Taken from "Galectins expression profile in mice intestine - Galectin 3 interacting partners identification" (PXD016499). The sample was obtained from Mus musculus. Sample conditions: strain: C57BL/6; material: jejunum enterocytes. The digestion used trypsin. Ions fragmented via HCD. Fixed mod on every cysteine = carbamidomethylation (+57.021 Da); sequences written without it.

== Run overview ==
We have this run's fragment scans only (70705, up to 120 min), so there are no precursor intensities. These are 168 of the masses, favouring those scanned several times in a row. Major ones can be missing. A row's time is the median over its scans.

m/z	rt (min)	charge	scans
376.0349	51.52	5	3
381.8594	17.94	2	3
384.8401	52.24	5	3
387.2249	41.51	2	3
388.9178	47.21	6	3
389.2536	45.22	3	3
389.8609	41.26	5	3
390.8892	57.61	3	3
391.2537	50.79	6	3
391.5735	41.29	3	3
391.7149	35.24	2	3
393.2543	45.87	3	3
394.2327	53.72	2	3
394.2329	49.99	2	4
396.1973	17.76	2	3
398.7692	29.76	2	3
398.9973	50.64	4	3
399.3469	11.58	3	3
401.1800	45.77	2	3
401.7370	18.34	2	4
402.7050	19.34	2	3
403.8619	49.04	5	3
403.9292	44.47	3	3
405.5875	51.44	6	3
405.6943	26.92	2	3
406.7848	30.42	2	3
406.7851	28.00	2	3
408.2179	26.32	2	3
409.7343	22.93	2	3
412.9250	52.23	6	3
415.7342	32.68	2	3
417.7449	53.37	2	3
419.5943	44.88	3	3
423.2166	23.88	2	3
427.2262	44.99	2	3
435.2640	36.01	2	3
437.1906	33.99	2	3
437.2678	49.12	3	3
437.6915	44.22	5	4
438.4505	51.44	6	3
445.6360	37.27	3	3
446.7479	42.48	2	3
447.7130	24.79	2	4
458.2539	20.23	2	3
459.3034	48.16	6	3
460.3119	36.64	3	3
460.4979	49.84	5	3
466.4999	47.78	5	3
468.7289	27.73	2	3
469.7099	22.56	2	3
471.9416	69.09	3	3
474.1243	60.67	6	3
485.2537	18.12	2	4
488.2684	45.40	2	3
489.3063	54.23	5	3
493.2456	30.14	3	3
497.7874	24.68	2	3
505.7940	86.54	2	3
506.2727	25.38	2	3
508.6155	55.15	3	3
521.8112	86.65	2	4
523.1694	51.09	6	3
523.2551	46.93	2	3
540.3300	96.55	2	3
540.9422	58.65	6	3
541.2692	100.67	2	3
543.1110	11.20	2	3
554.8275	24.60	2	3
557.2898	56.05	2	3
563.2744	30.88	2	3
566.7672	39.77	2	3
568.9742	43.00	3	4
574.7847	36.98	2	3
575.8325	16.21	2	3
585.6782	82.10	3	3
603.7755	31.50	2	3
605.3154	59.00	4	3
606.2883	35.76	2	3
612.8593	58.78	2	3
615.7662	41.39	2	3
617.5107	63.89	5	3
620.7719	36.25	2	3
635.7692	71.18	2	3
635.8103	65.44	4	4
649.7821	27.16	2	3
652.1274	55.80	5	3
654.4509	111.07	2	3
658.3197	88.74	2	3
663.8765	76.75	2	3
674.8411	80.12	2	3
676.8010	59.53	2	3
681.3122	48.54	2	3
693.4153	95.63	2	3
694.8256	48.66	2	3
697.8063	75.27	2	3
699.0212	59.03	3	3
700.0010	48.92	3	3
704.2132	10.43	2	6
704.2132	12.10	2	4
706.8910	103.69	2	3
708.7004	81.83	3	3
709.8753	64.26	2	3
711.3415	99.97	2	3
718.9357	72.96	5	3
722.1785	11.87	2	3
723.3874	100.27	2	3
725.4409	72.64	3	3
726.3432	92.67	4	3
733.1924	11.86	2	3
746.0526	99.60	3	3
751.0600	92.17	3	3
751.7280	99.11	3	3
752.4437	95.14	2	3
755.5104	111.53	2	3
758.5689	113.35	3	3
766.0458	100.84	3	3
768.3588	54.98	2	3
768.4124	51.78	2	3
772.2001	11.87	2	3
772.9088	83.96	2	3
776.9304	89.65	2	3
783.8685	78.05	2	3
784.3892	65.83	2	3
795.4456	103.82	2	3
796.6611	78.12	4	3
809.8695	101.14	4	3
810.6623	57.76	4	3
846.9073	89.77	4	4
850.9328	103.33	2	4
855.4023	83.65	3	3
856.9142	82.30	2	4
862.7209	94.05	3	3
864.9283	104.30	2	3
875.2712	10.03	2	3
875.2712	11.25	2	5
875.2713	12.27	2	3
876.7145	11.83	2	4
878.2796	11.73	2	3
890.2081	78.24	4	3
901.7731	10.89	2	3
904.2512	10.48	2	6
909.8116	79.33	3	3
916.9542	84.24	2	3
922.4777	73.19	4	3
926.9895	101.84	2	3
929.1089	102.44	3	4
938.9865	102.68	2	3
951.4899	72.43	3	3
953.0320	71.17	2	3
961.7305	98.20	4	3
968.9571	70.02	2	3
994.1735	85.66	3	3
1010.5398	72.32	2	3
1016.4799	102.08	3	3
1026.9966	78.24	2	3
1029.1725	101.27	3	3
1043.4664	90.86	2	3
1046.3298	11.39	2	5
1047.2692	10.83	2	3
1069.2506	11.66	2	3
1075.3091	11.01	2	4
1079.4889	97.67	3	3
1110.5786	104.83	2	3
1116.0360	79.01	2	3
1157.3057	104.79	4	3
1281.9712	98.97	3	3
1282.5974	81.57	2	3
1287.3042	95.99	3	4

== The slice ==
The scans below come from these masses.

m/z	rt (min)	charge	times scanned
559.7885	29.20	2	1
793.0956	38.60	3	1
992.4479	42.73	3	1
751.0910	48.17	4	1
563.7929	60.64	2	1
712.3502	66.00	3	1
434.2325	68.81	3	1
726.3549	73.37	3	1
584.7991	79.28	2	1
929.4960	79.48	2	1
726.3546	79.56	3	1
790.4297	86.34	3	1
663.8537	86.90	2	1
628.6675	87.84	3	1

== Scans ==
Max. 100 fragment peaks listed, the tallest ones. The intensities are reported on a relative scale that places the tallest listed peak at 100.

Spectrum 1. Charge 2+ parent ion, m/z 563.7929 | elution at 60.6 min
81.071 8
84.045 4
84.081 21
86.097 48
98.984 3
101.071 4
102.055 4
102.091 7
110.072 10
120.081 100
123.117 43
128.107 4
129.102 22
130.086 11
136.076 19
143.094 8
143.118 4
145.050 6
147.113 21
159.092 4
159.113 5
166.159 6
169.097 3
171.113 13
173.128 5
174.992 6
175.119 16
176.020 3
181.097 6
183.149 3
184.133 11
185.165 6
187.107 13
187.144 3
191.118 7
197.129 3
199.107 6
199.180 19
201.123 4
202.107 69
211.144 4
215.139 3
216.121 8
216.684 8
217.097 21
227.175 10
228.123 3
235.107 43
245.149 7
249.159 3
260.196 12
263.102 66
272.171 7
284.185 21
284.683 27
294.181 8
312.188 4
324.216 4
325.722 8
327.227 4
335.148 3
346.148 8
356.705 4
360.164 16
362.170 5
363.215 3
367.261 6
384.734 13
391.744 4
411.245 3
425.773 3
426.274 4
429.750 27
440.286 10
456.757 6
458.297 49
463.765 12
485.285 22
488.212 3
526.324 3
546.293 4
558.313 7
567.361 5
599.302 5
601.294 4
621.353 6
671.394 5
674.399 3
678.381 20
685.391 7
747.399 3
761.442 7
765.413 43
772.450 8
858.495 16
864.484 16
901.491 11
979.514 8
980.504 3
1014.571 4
Marked peaks: {"84.081": "imm(K-NH3)", "86.097": "imm(L/I)", "120.081": "imm(F)", "129.102": "y1-H2O+", "130.086": "y1-NH3+", "136.076": "imm(Y)", "147.113": "y1+", "235.107": "a2+", "260.196": "y2+", "263.102": "b2+", "362.170": "b3+", "440.286": "y4-H2O+", "458.297": "y4+", "488.212": "b5-H2O+", "678.381": "y6+", "747.399": "y7-H2O+", "765.413": "y7+", "864.484": "y8+", "979.514": "y9+"}
Sequences that fit: {"FDVSGYPTIK": "low", "FDVSGYPTLK": "low"}

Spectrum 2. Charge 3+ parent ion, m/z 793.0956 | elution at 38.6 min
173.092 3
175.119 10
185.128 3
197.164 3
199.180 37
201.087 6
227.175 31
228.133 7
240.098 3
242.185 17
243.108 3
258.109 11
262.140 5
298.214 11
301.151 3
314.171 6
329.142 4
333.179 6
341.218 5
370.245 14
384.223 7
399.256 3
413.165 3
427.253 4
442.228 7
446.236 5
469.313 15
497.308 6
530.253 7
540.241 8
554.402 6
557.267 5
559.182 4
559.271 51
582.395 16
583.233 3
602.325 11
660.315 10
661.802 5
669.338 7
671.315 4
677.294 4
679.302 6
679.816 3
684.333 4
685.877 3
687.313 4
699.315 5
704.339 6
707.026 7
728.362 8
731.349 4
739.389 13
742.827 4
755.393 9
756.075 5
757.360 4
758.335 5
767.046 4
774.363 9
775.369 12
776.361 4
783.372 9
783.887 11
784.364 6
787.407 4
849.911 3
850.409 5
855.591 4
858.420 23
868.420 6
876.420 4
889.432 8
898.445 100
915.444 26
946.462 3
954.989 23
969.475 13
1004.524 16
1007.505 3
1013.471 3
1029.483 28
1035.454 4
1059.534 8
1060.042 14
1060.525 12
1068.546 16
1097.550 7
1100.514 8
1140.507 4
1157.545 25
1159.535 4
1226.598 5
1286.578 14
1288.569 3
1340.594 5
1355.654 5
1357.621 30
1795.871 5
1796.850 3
Marked peaks: {"175.119": "y1+", "228.133": "internal GVA", "242.185": "b2+", "341.218": "internal QVI", "370.245": "b3+", "446.236": "y4+", "469.313": "b4+", "554.402": "a5+", "582.395": "b5+", "602.325": "y6+", "669.338": "y12-H2O++", "699.315": "internal PLTEEE", "739.389": "y7+", "784.364": "y14-H2O++", "787.407": "precursor-NH3+++", "849.911": "y15++", "850.409": "y8-H2O+", "868.420": "y8+", "889.432": "y16-H2O++", "898.445": "y16++", "946.462": "y17-NH3++", "954.989": "y17++", "969.475": "y9+", "1004.524": "y18++", "1059.534": "y19-H2O++", "1060.042": "y19-NH3++", "1068.546": "y19++", "1097.550": "y10+", "1226.598": "y11+", "1355.654": "y12+", "1795.871": "y16+"}
Sequences that fit: {"LKQVIPLTEEEKTEHGVAAER": "very high"}
Likely co-fragmented peptide: IIAEGANGPTTPEADK (2+), giving b2+ 227.175, y2+ 262.140, b3+ 298.214, y3+ 333.179, b4+ 427.253, y5+ 559.271, y6+ 660.315, y8+ 858.420, y9+ 915.444, y10+ 1029.483, y11+ 1100.514, y12+ 1157.545, y13+ 1286.578, y14+ 1357.621

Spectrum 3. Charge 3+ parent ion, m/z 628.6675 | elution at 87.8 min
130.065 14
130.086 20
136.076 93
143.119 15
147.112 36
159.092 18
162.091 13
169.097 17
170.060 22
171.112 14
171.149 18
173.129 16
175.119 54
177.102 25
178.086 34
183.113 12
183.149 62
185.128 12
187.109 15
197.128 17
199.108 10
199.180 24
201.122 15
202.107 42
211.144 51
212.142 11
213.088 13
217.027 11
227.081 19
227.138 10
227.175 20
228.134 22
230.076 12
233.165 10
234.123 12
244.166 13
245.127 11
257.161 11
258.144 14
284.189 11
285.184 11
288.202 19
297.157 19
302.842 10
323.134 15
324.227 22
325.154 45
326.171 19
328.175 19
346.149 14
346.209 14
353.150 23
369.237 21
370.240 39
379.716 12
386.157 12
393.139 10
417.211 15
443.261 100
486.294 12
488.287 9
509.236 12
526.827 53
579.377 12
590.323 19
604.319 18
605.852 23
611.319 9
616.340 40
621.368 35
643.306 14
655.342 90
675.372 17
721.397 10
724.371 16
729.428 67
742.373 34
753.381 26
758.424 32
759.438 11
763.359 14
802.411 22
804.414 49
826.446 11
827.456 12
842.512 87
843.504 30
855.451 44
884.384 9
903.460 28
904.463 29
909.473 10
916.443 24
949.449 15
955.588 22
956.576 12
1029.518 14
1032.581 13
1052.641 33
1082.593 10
Marked peaks: {"130.086": "y1-NH3+", "147.112": "y1+", "257.161": "y2-H2O+", "258.144": "y2-NH3+", "297.157": "internal PAQ", "326.171": "internal PEV", "328.175": "y6++", "346.209": "y3+", "417.211": "b3+", "443.261": "y4+", "488.287": "internal IINF", "509.236": "internal PDPAQ", "643.306": "b5+", "655.342": "y6+", "724.371": "b6-H2O+", "742.373": "b6+", "802.411": "y7+", "855.451": "b7+", "916.443": "y8+", "1029.518": "y9+", "1082.593": "b9+"}
Sequences that fit: {"(+26.02)-DKFPEVIINFPDPAQK": "high"}

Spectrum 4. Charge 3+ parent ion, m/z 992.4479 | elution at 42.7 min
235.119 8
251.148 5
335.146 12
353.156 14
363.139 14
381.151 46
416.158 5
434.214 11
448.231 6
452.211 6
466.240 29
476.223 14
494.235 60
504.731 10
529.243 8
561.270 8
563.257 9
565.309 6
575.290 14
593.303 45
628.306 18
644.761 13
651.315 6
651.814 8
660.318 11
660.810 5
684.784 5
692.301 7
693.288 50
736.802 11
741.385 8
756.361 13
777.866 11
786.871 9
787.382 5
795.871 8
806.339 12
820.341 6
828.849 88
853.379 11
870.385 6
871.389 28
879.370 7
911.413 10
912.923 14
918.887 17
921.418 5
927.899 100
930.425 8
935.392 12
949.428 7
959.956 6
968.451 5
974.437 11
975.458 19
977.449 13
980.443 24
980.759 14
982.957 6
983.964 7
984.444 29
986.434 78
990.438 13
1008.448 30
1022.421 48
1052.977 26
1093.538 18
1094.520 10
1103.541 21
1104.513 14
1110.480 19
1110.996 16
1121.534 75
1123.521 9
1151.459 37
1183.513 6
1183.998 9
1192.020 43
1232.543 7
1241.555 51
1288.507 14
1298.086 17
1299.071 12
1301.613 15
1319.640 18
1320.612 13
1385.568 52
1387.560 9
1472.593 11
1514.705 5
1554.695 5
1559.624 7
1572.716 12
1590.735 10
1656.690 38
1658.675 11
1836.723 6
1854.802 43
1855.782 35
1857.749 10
Marked peaks: {"235.119": "internal PH", "251.148": "internal HI", "353.156": "a4+", "363.139": "b4-H2O+", "381.151": "b4+", "416.158": "internal YDH", "434.214": "y3+", "466.240": "a5+", "476.223": "b5-H2O+", "494.235": "b5+", "504.731": "b9++", "561.270": "b10++", "563.257": "y4+", "565.309": "a6+", "575.290": "b6-H2O+", "593.303": "b6+", "644.761": "y10++", "651.315": "b12-H2O++", "651.814": "b12-H2O++ M+1", "660.318": "b12++", "684.784": "y11-NH3++", "692.301": "y5+", "693.288": "y11++", "736.802": "y12++", "756.361": "b7+", "786.871": "b15-H2O++", "795.871": "b15++", "806.339": "y6+", "820.341": "y14-NH3++", "828.849": "y14++", "853.379": "b8-H2O+", "870.385": "y15-H2O++", "871.389": "b8+", "879.370": "y15++", "911.413": "y23+++", "912.923": "b17++", "918.887": "y16-H2O++", "927.899": "y16++", "930.425": "y24+++", "935.392": "y7+", "949.428": "y25+++", "968.451": "b18-H2O++", "977.449": "b18++", "984.444": "y17++", "986.434": "precursor-H2O+++", "990.438": "b9-H2O+", "1008.448": "b9+", "1022.421": "y8+", "1052.977": "y18++", "1093.538": "a10+", "1103.541": "b10-H2O+", "1110.480": "y19++", "1121.534": "b10+", "1151.459": "y9+", "1183.513": "y20-NH3++", "1192.020": "y20++", "1232.543": "y21-H2O++", "1241.555": "y21++", "1288.507": "y10+", "1298.086": "y22++", "1301.613": "b12-H2O+", "1319.640": "b12+", "1385.568": "y11+", "1472.593": "y12+", "1559.624": "y13+", "1572.716": "b15-H2O+", "1590.735": "b15+", "1656.690": "y14+", "1854.802": "y16+"}
Sequences that fit: {"EGGHIVYDHLPTPSSPHESENEECVR": "very high"}

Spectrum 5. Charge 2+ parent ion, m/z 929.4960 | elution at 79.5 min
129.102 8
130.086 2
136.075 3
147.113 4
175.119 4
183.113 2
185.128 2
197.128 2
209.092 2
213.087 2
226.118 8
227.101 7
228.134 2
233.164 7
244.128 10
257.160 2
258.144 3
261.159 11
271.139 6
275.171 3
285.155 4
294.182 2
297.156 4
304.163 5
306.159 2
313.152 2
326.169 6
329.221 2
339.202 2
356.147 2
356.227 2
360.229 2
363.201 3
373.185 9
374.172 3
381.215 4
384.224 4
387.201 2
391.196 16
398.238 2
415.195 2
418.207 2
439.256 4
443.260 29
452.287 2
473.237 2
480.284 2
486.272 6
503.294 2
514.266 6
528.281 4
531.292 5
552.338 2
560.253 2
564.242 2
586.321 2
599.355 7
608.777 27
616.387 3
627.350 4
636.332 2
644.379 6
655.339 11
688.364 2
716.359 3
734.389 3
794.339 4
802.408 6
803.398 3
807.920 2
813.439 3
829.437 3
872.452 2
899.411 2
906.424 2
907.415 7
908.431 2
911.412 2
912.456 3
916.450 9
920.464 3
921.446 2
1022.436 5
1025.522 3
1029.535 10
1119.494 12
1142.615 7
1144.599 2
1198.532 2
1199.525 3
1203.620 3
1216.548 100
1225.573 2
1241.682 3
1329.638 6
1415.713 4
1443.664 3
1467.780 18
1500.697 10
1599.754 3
Against scan 3, the neutral mass is about 26.00 Da lighter. The peaks in common include that scan's y1+, y4+, y6+, y7+, y8+ and y9+. Shifted by that mass: that scan's b6+ to 716.359, b7+ to 829.437.
Marked peaks: {"129.102": "y1-H2O+", "130.086": "y1-NH3+", "147.113": "y1+", "226.118": "b2-H2O+", "227.101": "b2-NH3+", "244.128": "b2+", "257.160": "y2-H2O+", "258.144": "y2-NH3+", "275.171": "y2+", "297.156": "internal PAQ", "326.169": "internal PEV", "363.201": "a3+", "373.185": "b3-H2O+", "374.172": "b3-NH3+", "391.196": "b3+", "439.256": "internal PEVI", "443.260": "y4+", "473.237": "internal FPEV", "552.338": "internal PEVII", "655.339": "y6+", "688.364": "a6+", "716.359": "b6+", "734.389": "y13++", "802.408": "y7+", "807.920": "y14++", "829.437": "b7+", "916.450": "y8+", "1029.535": "y9+", "1142.615": "y10+", "1241.682": "y11+", "1415.713": "b12+", "1467.780": "y13+"}
Sequences that fit: {"DKFPEVIINFPDPAQK": "high"}
Likely co-fragmented peptide: LFVGNLPPDITEEEMR (2+), giving y1+ 175.119, b2+ 261.159, y2+ 306.159, b3+ 360.229, b5+ 531.292, y4+ 564.242, b6+ 644.379, y7+ 907.415, y9+ 1119.494, y10+ 1216.548, y11+ 1329.638, y13+ 1500.697, y14+ 1599.754

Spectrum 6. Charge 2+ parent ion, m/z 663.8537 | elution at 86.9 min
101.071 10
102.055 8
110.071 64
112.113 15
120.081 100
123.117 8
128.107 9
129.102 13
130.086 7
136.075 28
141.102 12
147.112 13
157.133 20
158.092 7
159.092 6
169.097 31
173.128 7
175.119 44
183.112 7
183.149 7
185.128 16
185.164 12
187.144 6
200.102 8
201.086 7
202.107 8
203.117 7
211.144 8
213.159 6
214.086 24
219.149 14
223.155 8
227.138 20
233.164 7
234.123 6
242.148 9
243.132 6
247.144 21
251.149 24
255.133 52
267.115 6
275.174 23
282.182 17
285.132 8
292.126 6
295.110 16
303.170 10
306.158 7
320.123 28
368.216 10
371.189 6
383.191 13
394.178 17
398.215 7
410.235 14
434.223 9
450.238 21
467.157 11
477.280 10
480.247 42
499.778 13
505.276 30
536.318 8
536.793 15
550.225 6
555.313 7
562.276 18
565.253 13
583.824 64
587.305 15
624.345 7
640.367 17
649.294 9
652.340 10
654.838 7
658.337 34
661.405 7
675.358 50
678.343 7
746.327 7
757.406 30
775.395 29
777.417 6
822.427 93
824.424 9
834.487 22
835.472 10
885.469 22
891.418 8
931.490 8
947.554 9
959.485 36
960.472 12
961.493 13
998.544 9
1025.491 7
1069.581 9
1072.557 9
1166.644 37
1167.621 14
Marked peaks: {"101.071": "imm(Q)", "110.071": "imm(H)", "112.113": "a1+", "120.081": "imm(F)", "158.092": "y1-NH3+", "175.119": "y1+", "227.138": "a2+", "255.133": "b2+", "306.158": "y2+", "368.216": "b3+", "398.215": "internal LHF", "477.280": "a4+", "480.247": "y7++", "505.276": "b4+", "536.793": "y8++", "562.276": "y4+", "624.345": "a5+", "652.340": "b5+", "658.337": "y5-NH3+", "675.358": "y5+", "822.427": "y6+", "959.485": "y7+"}
Sequences that fit: {"(+26.02)-IDLHFLQQMR": "high"}

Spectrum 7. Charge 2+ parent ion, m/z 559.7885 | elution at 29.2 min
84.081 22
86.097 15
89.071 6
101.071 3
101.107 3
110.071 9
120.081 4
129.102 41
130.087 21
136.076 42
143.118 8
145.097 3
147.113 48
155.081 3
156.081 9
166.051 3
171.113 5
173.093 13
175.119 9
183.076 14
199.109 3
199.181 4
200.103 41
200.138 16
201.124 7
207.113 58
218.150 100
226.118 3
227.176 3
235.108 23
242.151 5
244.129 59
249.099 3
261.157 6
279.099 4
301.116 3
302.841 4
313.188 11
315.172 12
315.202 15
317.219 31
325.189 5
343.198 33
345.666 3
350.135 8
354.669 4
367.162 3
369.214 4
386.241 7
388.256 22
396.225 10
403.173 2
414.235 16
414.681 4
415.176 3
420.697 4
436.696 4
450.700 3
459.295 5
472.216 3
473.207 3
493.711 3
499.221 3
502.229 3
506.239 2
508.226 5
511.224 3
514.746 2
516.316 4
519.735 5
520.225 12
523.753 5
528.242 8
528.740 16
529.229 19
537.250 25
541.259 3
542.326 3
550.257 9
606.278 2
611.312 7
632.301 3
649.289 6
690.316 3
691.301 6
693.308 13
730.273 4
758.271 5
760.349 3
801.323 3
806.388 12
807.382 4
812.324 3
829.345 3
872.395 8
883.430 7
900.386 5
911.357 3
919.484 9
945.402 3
Marked peaks: {"84.081": "imm(K-NH3)", "86.097": "imm(L/I)", "101.071": "imm(Q)", "101.107": "imm(K)", "129.102": "y1-H2O+", "130.087": "y1-NH3+", "147.113": "y1+", "183.076": "b2-NH3+", "200.103": "b2+", "244.129": "y2-NH3+", "261.157": "y2+", "313.188": "b3+", "606.278": "y5+", "693.308": "y6+", "806.388": "y7+", "919.484": "y8+"}
Sequences that fit: {"AQIISTDENK": "very high"}

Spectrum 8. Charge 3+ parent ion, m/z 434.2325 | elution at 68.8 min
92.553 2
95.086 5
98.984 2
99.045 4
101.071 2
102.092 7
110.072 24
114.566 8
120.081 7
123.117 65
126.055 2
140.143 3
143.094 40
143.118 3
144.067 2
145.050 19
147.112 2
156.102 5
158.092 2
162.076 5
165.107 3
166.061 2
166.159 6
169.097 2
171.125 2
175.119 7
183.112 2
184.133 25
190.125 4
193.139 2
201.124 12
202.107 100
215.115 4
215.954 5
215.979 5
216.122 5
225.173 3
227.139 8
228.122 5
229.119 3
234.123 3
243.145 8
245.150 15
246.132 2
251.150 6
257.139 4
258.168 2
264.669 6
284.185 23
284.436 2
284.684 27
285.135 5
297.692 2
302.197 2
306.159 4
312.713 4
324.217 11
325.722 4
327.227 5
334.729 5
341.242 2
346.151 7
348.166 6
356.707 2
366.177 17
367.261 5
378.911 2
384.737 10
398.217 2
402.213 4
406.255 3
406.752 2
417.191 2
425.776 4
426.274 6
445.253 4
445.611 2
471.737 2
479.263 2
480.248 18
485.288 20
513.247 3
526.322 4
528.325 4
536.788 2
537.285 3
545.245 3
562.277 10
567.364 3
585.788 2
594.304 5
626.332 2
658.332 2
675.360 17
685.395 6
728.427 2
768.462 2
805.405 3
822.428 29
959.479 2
Relative to scan 6, this peptide measures about 26.02 Da lighter. Recurring here: scan 6's y1+, y2+, y4+, y5+, y6+, y7+, y7++ and y8++. Moved by the same mass: scan 6's b2+ to 229.119, b4+ to 479.263, b5+ to 626.332.
Marked peaks: {"101.071": "imm(Q)", "110.072": "imm(H)", "120.081": "imm(F)", "158.092": "y1-NH3+", "175.119": "y1+", "201.124": "a2+", "229.119": "b2+", "306.159": "y2+", "366.177": "internal DLH", "398.217": "internal LHF", "417.191": "y3-NH3+", "471.737": "y7-NH3++", "479.263": "b4+", "480.248": "y7++", "513.247": "internal DLHF", "536.788": "y8++", "537.285": "y8++ M+1", "545.245": "y4-NH3+", "562.277": "y4+", "585.788": "y9-NH3++", "594.304": "y9++", "626.332": "b5+", "658.332": "y5-NH3+", "675.360": "y5+", "805.405": "y6-NH3+", "822.428": "y6+", "959.479": "y7+"}
Sequences that fit: {"IDLHFLQQMR": "very high"}

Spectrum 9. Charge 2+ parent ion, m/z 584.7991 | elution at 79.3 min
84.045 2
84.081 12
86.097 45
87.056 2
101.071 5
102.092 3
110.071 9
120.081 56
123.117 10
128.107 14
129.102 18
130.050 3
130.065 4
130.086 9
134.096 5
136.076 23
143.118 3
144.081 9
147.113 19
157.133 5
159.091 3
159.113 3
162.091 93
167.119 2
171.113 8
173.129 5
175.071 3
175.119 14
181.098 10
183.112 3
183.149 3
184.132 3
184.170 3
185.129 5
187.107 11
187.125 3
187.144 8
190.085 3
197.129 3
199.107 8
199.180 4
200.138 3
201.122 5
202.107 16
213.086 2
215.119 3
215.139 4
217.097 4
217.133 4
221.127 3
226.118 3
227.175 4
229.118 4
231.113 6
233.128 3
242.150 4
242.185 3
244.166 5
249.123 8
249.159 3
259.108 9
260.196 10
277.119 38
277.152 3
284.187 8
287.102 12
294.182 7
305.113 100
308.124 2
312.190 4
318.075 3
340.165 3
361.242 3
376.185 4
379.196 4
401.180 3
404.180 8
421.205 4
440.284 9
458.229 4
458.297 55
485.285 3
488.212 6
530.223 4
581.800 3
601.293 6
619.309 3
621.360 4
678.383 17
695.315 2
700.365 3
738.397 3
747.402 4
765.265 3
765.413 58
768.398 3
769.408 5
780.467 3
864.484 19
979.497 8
Marked peaks: {"84.081": "imm(K-NH3)", "86.097": "imm(L/I)", "120.081": "imm(F)", "129.102": "y1-H2O+", "130.086": "y1-NH3+", "136.076": "imm(Y)", "147.113": "y1+", "159.113": "internal VS-CO", "162.091": "a1+", "171.113": "internal PT-CO", "181.098": "internal PT-H2O", "187.107": "internal VS", "187.144": "internal TI-CO", "190.085": "b1+", "197.129": "internal TI-H2O", "199.107": "internal PT", "215.139": "internal TI", "242.185": "y2-H2O+", "260.196": "y2+", "277.119": "a2+", "287.102": "b2-H2O+", "294.182": "internal PTI-H2O", "305.113": "b2+", "308.124": "internal SGY", "312.190": "internal PTI", "361.242": "y3+", "376.185": "a3+", "404.180": "b3+", "440.284": "y4-H2O+", "458.297": "y4+", "530.223": "b5-H2O+", "621.360": "y5+", "678.383": "y6+", "747.402": "y7-H2O+", "765.413": "y7+", "864.484": "y8+", "979.497": "y9+"}
Sequences that fit: {"(+42.01)-FDVSGYPTIK": "low", "(+42.01)-FDVSGYPTLK": "low"}

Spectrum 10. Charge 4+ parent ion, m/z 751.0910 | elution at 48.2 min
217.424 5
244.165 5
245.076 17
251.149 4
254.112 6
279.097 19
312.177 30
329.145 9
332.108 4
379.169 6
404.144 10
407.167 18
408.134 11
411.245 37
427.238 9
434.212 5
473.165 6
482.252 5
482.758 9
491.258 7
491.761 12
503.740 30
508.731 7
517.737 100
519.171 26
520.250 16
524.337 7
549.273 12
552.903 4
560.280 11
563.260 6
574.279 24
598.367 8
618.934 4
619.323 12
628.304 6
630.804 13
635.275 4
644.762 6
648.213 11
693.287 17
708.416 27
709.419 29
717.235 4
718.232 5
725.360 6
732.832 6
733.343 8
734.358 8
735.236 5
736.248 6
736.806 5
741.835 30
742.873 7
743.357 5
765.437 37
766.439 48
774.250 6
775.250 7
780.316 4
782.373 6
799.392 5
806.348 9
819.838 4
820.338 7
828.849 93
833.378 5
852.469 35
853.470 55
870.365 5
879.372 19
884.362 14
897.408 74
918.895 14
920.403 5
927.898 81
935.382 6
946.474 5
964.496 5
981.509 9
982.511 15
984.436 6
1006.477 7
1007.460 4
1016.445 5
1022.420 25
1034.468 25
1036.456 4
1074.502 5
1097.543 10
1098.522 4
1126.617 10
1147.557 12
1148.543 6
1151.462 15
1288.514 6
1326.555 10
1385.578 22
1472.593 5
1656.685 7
Against scan 4, this peptide measures about 26.01 Da heavier. Shared peaks include scan 4's y11++, y12+, y12++, y14+, y14++, y15++, y16++ and y17++. Moved by the same mass: scan 4's b4+ to 407.167, b5+ to 520.250, b6+ to 619.323, b7+ to 782.373, b8+ to 897.408.
Marked peaks: {"251.149": "internal HI", "279.097": "internal YD", "379.169": "a4+", "407.167": "b4+", "434.212": "y3+", "508.731": "b9-H2O++", "517.737": "b9++", "520.250": "b5+", "552.903": "y14+++", "563.260": "y4+", "574.279": "b10++", "618.934": "y16+++", "619.323": "b6+", "635.275": "internal PSSPHE", "644.762": "y10++", "693.287": "y11++", "736.806": "y12++", "780.316": "y13++", "782.373": "b7+", "806.348": "y6+", "819.838": "y14-H2O++", "820.338": "y14-NH3++", "828.849": "y14++", "870.365": "y15-H2O++", "879.372": "y15++", "897.408": "b8+", "918.895": "y16-H2O++", "927.898": "y16++", "935.382": "y7+", "984.436": "y17++", "1006.477": "a9+", "1016.445": "b9-H2O+", "1022.420": "y8+", "1034.468": "b9+", "1147.557": "b10+", "1151.462": "y9+", "1288.514": "y10+", "1385.578": "y11+", "1472.593": "y12+", "1656.685": "y14+"}
Sequences that fit: {"(+26.02)-EGGHIVYDHLPTPSSPHESENEECVR": "moderate"}

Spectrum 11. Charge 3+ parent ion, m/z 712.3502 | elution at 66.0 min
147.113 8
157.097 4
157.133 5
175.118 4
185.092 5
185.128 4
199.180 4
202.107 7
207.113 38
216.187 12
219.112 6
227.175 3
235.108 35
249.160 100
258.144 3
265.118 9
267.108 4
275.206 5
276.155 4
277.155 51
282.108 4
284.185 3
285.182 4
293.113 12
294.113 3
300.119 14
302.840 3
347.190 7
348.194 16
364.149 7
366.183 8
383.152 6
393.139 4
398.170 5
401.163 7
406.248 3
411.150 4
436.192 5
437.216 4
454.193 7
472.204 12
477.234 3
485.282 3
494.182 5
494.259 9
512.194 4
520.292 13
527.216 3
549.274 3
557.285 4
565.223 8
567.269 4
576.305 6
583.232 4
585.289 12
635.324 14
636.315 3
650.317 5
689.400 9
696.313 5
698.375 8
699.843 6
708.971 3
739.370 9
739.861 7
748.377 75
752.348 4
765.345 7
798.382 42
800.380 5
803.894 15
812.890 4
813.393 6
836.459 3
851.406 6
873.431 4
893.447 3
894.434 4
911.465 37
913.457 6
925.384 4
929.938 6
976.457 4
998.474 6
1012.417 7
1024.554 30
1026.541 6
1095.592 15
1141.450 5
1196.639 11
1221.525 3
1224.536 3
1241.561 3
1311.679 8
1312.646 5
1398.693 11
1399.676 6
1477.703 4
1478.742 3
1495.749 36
Marked peaks: {"147.113": "y1+", "157.097": "internal PS-CO", "157.133": "internal AL-CO", "185.092": "internal PS", "185.128": "internal AL", "199.180": "internal LL-CO", "207.113": "internal YA-CO", "227.175": "internal LL", "235.108": "internal YA", "249.160": "a2+", "265.118": "internal YE-CO", "275.206": "y2+", "277.155": "b2+", "282.108": "internal PSD-H2O", "293.113": "internal YE", "300.119": "internal PSD", "348.194": "b3+", "364.149": "internal AYE", "393.139": "internal YDN", "398.170": "internal YAY", "406.248": "y3+", "472.204": "internal PSDTA", "520.292": "y4+", "527.216": "internal YAYE", "585.289": "internal PSDTAL", "635.324": "y5+", "699.843": "y12++", "739.370": "y13-H2O++", "739.861": "y13-NH3++", "748.377": "y13++", "798.382": "y6+", "803.894": "y14-H2O++", "812.890": "y14++", "813.393": "y14++ M+1", "893.447": "y7-H2O+", "894.434": "y15++", "911.465": "y7+", "929.938": "y16++", "1024.554": "y8+", "1095.592": "y9+", "1196.639": "y10+", "1311.679": "y11+", "1398.693": "y12+", "1478.742": "y13-NH3+", "1495.749": "y13+"}
Sequences that fit: {"LYAYEPSDTALLYDNMKK": "very high"}

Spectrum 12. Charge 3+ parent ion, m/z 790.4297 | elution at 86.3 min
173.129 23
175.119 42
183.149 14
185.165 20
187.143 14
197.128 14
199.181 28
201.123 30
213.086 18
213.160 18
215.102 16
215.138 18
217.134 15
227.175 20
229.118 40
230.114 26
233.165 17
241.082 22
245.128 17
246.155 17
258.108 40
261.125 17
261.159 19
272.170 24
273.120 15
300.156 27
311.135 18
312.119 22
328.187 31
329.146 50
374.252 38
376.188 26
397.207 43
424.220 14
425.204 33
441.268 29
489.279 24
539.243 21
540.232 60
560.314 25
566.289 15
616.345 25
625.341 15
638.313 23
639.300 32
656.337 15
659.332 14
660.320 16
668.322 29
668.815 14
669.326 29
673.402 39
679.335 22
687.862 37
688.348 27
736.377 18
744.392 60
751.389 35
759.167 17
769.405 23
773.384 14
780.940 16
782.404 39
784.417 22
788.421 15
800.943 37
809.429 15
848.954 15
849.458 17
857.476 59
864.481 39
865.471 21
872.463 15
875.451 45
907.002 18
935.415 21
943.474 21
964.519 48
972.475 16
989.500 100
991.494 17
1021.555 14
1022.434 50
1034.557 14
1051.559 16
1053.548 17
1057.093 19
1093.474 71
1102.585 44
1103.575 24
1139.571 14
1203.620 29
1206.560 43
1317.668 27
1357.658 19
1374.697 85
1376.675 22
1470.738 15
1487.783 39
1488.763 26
Marked peaks: {"175.119": "y1+", "185.165": "internal VL-CO", "187.143": "internal TL-CO", "197.128": "internal TL-H2O", "199.181": "internal LL-CO", "201.123": "internal ID-CO", "213.160": "internal VL", "215.102": "internal DV", "215.138": "internal TL", "227.175": "internal LL", "229.118": "internal ID", "230.114": "a2+", "241.082": "b2-NH3+", "246.155": "y2+", "258.108": "b2+", "273.120": "internal GNT", "300.156": "internal AID", "311.135": "b3-H2O+", "312.119": "b3-NH3+", "328.187": "internal IDV", "329.146": "b3+", "374.252": "y3+", "424.220": "b4-H2O+", "425.204": "b4-NH3+", "441.268": "internal IDVL", "489.279": "y4+", "539.243": "b5-H2O+", "540.232": "b5-NH3+", "560.314": "y5+", "638.313": "b6-H2O+", "639.300": "b6-NH3+", "656.337": "b6+", "659.332": "y12++", "673.402": "y6+", "679.335": "y13-NH3++", "687.862": "y13++", "744.392": "y14++", "751.389": "b7-H2O+", "769.405": "b7+", "784.417": "precursor-H2O+++", "788.421": "y7+", "800.943": "y15++", "848.954": "y16-NH3++", "849.458": "y16-NH3++ M+1", "857.476": "y16++", "864.481": "b8-H2O+", "865.471": "b8-NH3+", "875.451": "y8+", "907.002": "y17++", "964.519": "y18++", "972.475": "y9-NH3+", "989.500": "y9+", "1053.548": "b20-H2O++", "1102.585": "y10+", "1203.620": "y11+", "1317.668": "y12+", "1357.658": "y13-NH3+", "1374.697": "y13+", "1470.738": "y14-NH3+", "1487.783": "y14+"}
Sequences that fit: {"QEAIDVLLLGNTLNSDLADKAR": "very high"}

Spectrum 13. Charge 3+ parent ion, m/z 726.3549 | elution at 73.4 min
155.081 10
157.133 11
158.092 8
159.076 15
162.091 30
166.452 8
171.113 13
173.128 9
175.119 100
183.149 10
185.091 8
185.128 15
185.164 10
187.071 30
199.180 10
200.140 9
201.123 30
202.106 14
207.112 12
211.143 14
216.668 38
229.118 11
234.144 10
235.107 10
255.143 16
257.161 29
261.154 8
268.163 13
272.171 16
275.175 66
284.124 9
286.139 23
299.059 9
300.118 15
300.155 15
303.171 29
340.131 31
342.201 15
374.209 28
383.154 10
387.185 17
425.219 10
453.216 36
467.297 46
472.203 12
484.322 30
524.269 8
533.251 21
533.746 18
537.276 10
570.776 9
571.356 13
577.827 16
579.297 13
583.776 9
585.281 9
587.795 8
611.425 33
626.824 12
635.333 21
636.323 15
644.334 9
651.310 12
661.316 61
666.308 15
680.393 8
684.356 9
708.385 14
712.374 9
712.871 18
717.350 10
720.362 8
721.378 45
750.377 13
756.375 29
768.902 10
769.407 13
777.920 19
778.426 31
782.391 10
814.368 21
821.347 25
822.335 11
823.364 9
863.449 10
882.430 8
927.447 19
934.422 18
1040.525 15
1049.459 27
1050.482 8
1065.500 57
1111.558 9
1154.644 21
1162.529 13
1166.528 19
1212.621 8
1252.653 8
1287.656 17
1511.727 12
Marked peaks: {"275.175": "a2+", "303.171": "b2+", "374.209": "b3+", "537.276": "b4+", "651.310": "y5+", "666.308": "b5+", "720.362": "precursor-H2O+++", "750.377": "y6-CH4SO+", "756.375": "y13++", "814.368": "y6+", "927.447": "y7+", "1040.525": "y8+", "1111.558": "y9+", "1212.621": "y10+", "1511.727": "y13+"}
Sequences that fit: {"(+26.02)-LYAYEPSDTALLYDNM(+15.99)KK": "moderate"}

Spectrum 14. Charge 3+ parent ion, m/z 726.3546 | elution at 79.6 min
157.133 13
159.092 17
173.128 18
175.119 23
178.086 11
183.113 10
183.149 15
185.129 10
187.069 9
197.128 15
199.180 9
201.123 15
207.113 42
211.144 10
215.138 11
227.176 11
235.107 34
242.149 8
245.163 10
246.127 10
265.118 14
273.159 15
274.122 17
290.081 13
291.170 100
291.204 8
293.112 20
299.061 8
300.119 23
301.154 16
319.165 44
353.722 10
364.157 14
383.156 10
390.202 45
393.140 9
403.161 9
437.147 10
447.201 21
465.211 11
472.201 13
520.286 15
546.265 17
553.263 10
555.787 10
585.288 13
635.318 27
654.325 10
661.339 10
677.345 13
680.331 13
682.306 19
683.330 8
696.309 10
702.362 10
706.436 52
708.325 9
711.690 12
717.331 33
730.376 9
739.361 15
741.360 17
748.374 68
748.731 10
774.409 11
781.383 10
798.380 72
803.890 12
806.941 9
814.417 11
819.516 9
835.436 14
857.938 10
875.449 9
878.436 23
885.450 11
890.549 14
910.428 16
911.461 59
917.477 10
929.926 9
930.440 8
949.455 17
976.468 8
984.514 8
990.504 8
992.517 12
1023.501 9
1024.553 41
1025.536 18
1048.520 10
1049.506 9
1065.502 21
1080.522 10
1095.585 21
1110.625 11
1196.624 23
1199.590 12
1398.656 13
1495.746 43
Against scan 11, the neutral mass is about 42.01 Da heavier. Shared peaks include that scan's y5+, y6+, y7+, y8+, y9+, y10+, y13+ and y13++. Shifted by that mass: that scan's b2+ to 319.165, b3+ to 390.202.
Marked peaks: {"291.170": "a2+", "300.119": "internal PSD", "301.154": "b2-H2O+", "319.165": "b2+", "390.202": "b3+", "393.140": "internal YDN", "472.201": "internal PSDTA", "520.286": "y4+", "553.263": "b4+", "585.288": "internal PSDTAL", "635.318": "y5+", "682.306": "b5+", "739.361": "y13-H2O++", "748.374": "y13++", "798.380": "y6+", "803.890": "y14-H2O++", "911.461": "y7+", "1024.553": "y8+", "1095.585": "y9+", "1196.624": "y10+", "1495.746": "y13+"}
Sequences that fit: {"(+42.01)-LYAYEPSDTALLYDNMKK": "high"}

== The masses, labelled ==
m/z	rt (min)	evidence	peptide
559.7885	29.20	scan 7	AQIISTDENK
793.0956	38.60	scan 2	LKQVIPLTEEEKTEHGVAAER
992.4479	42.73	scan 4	EGGHIVYDHLPTPSSPHESENEECVR
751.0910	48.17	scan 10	(+26.02)-EGGHIVYDHLPTPSSPHESENEECVR (uncertain)
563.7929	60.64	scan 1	FDVSGYPTIK (I or L uncertain)
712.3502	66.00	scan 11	LYAYEPSDTALLYDNMKK
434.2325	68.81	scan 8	IDLHFLQQMR
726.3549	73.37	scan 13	(+26.02)-LYAYEPSDTALLYDNM(+15.99)KK (uncertain)
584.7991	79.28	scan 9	(+42.01)-FDVSGYPTIK (I or L uncertain)
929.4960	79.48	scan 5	DKFPEVIINFPDPAQK
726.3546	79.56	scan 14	(+42.01)-LYAYEPSDTALLYDNMKK
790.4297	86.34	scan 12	QEAIDVLLLGNTLNSDLADKAR
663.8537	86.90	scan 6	(+26.02)-IDLHFLQQMR
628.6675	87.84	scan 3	(+26.02)-DKFPEVIINFPDPAQK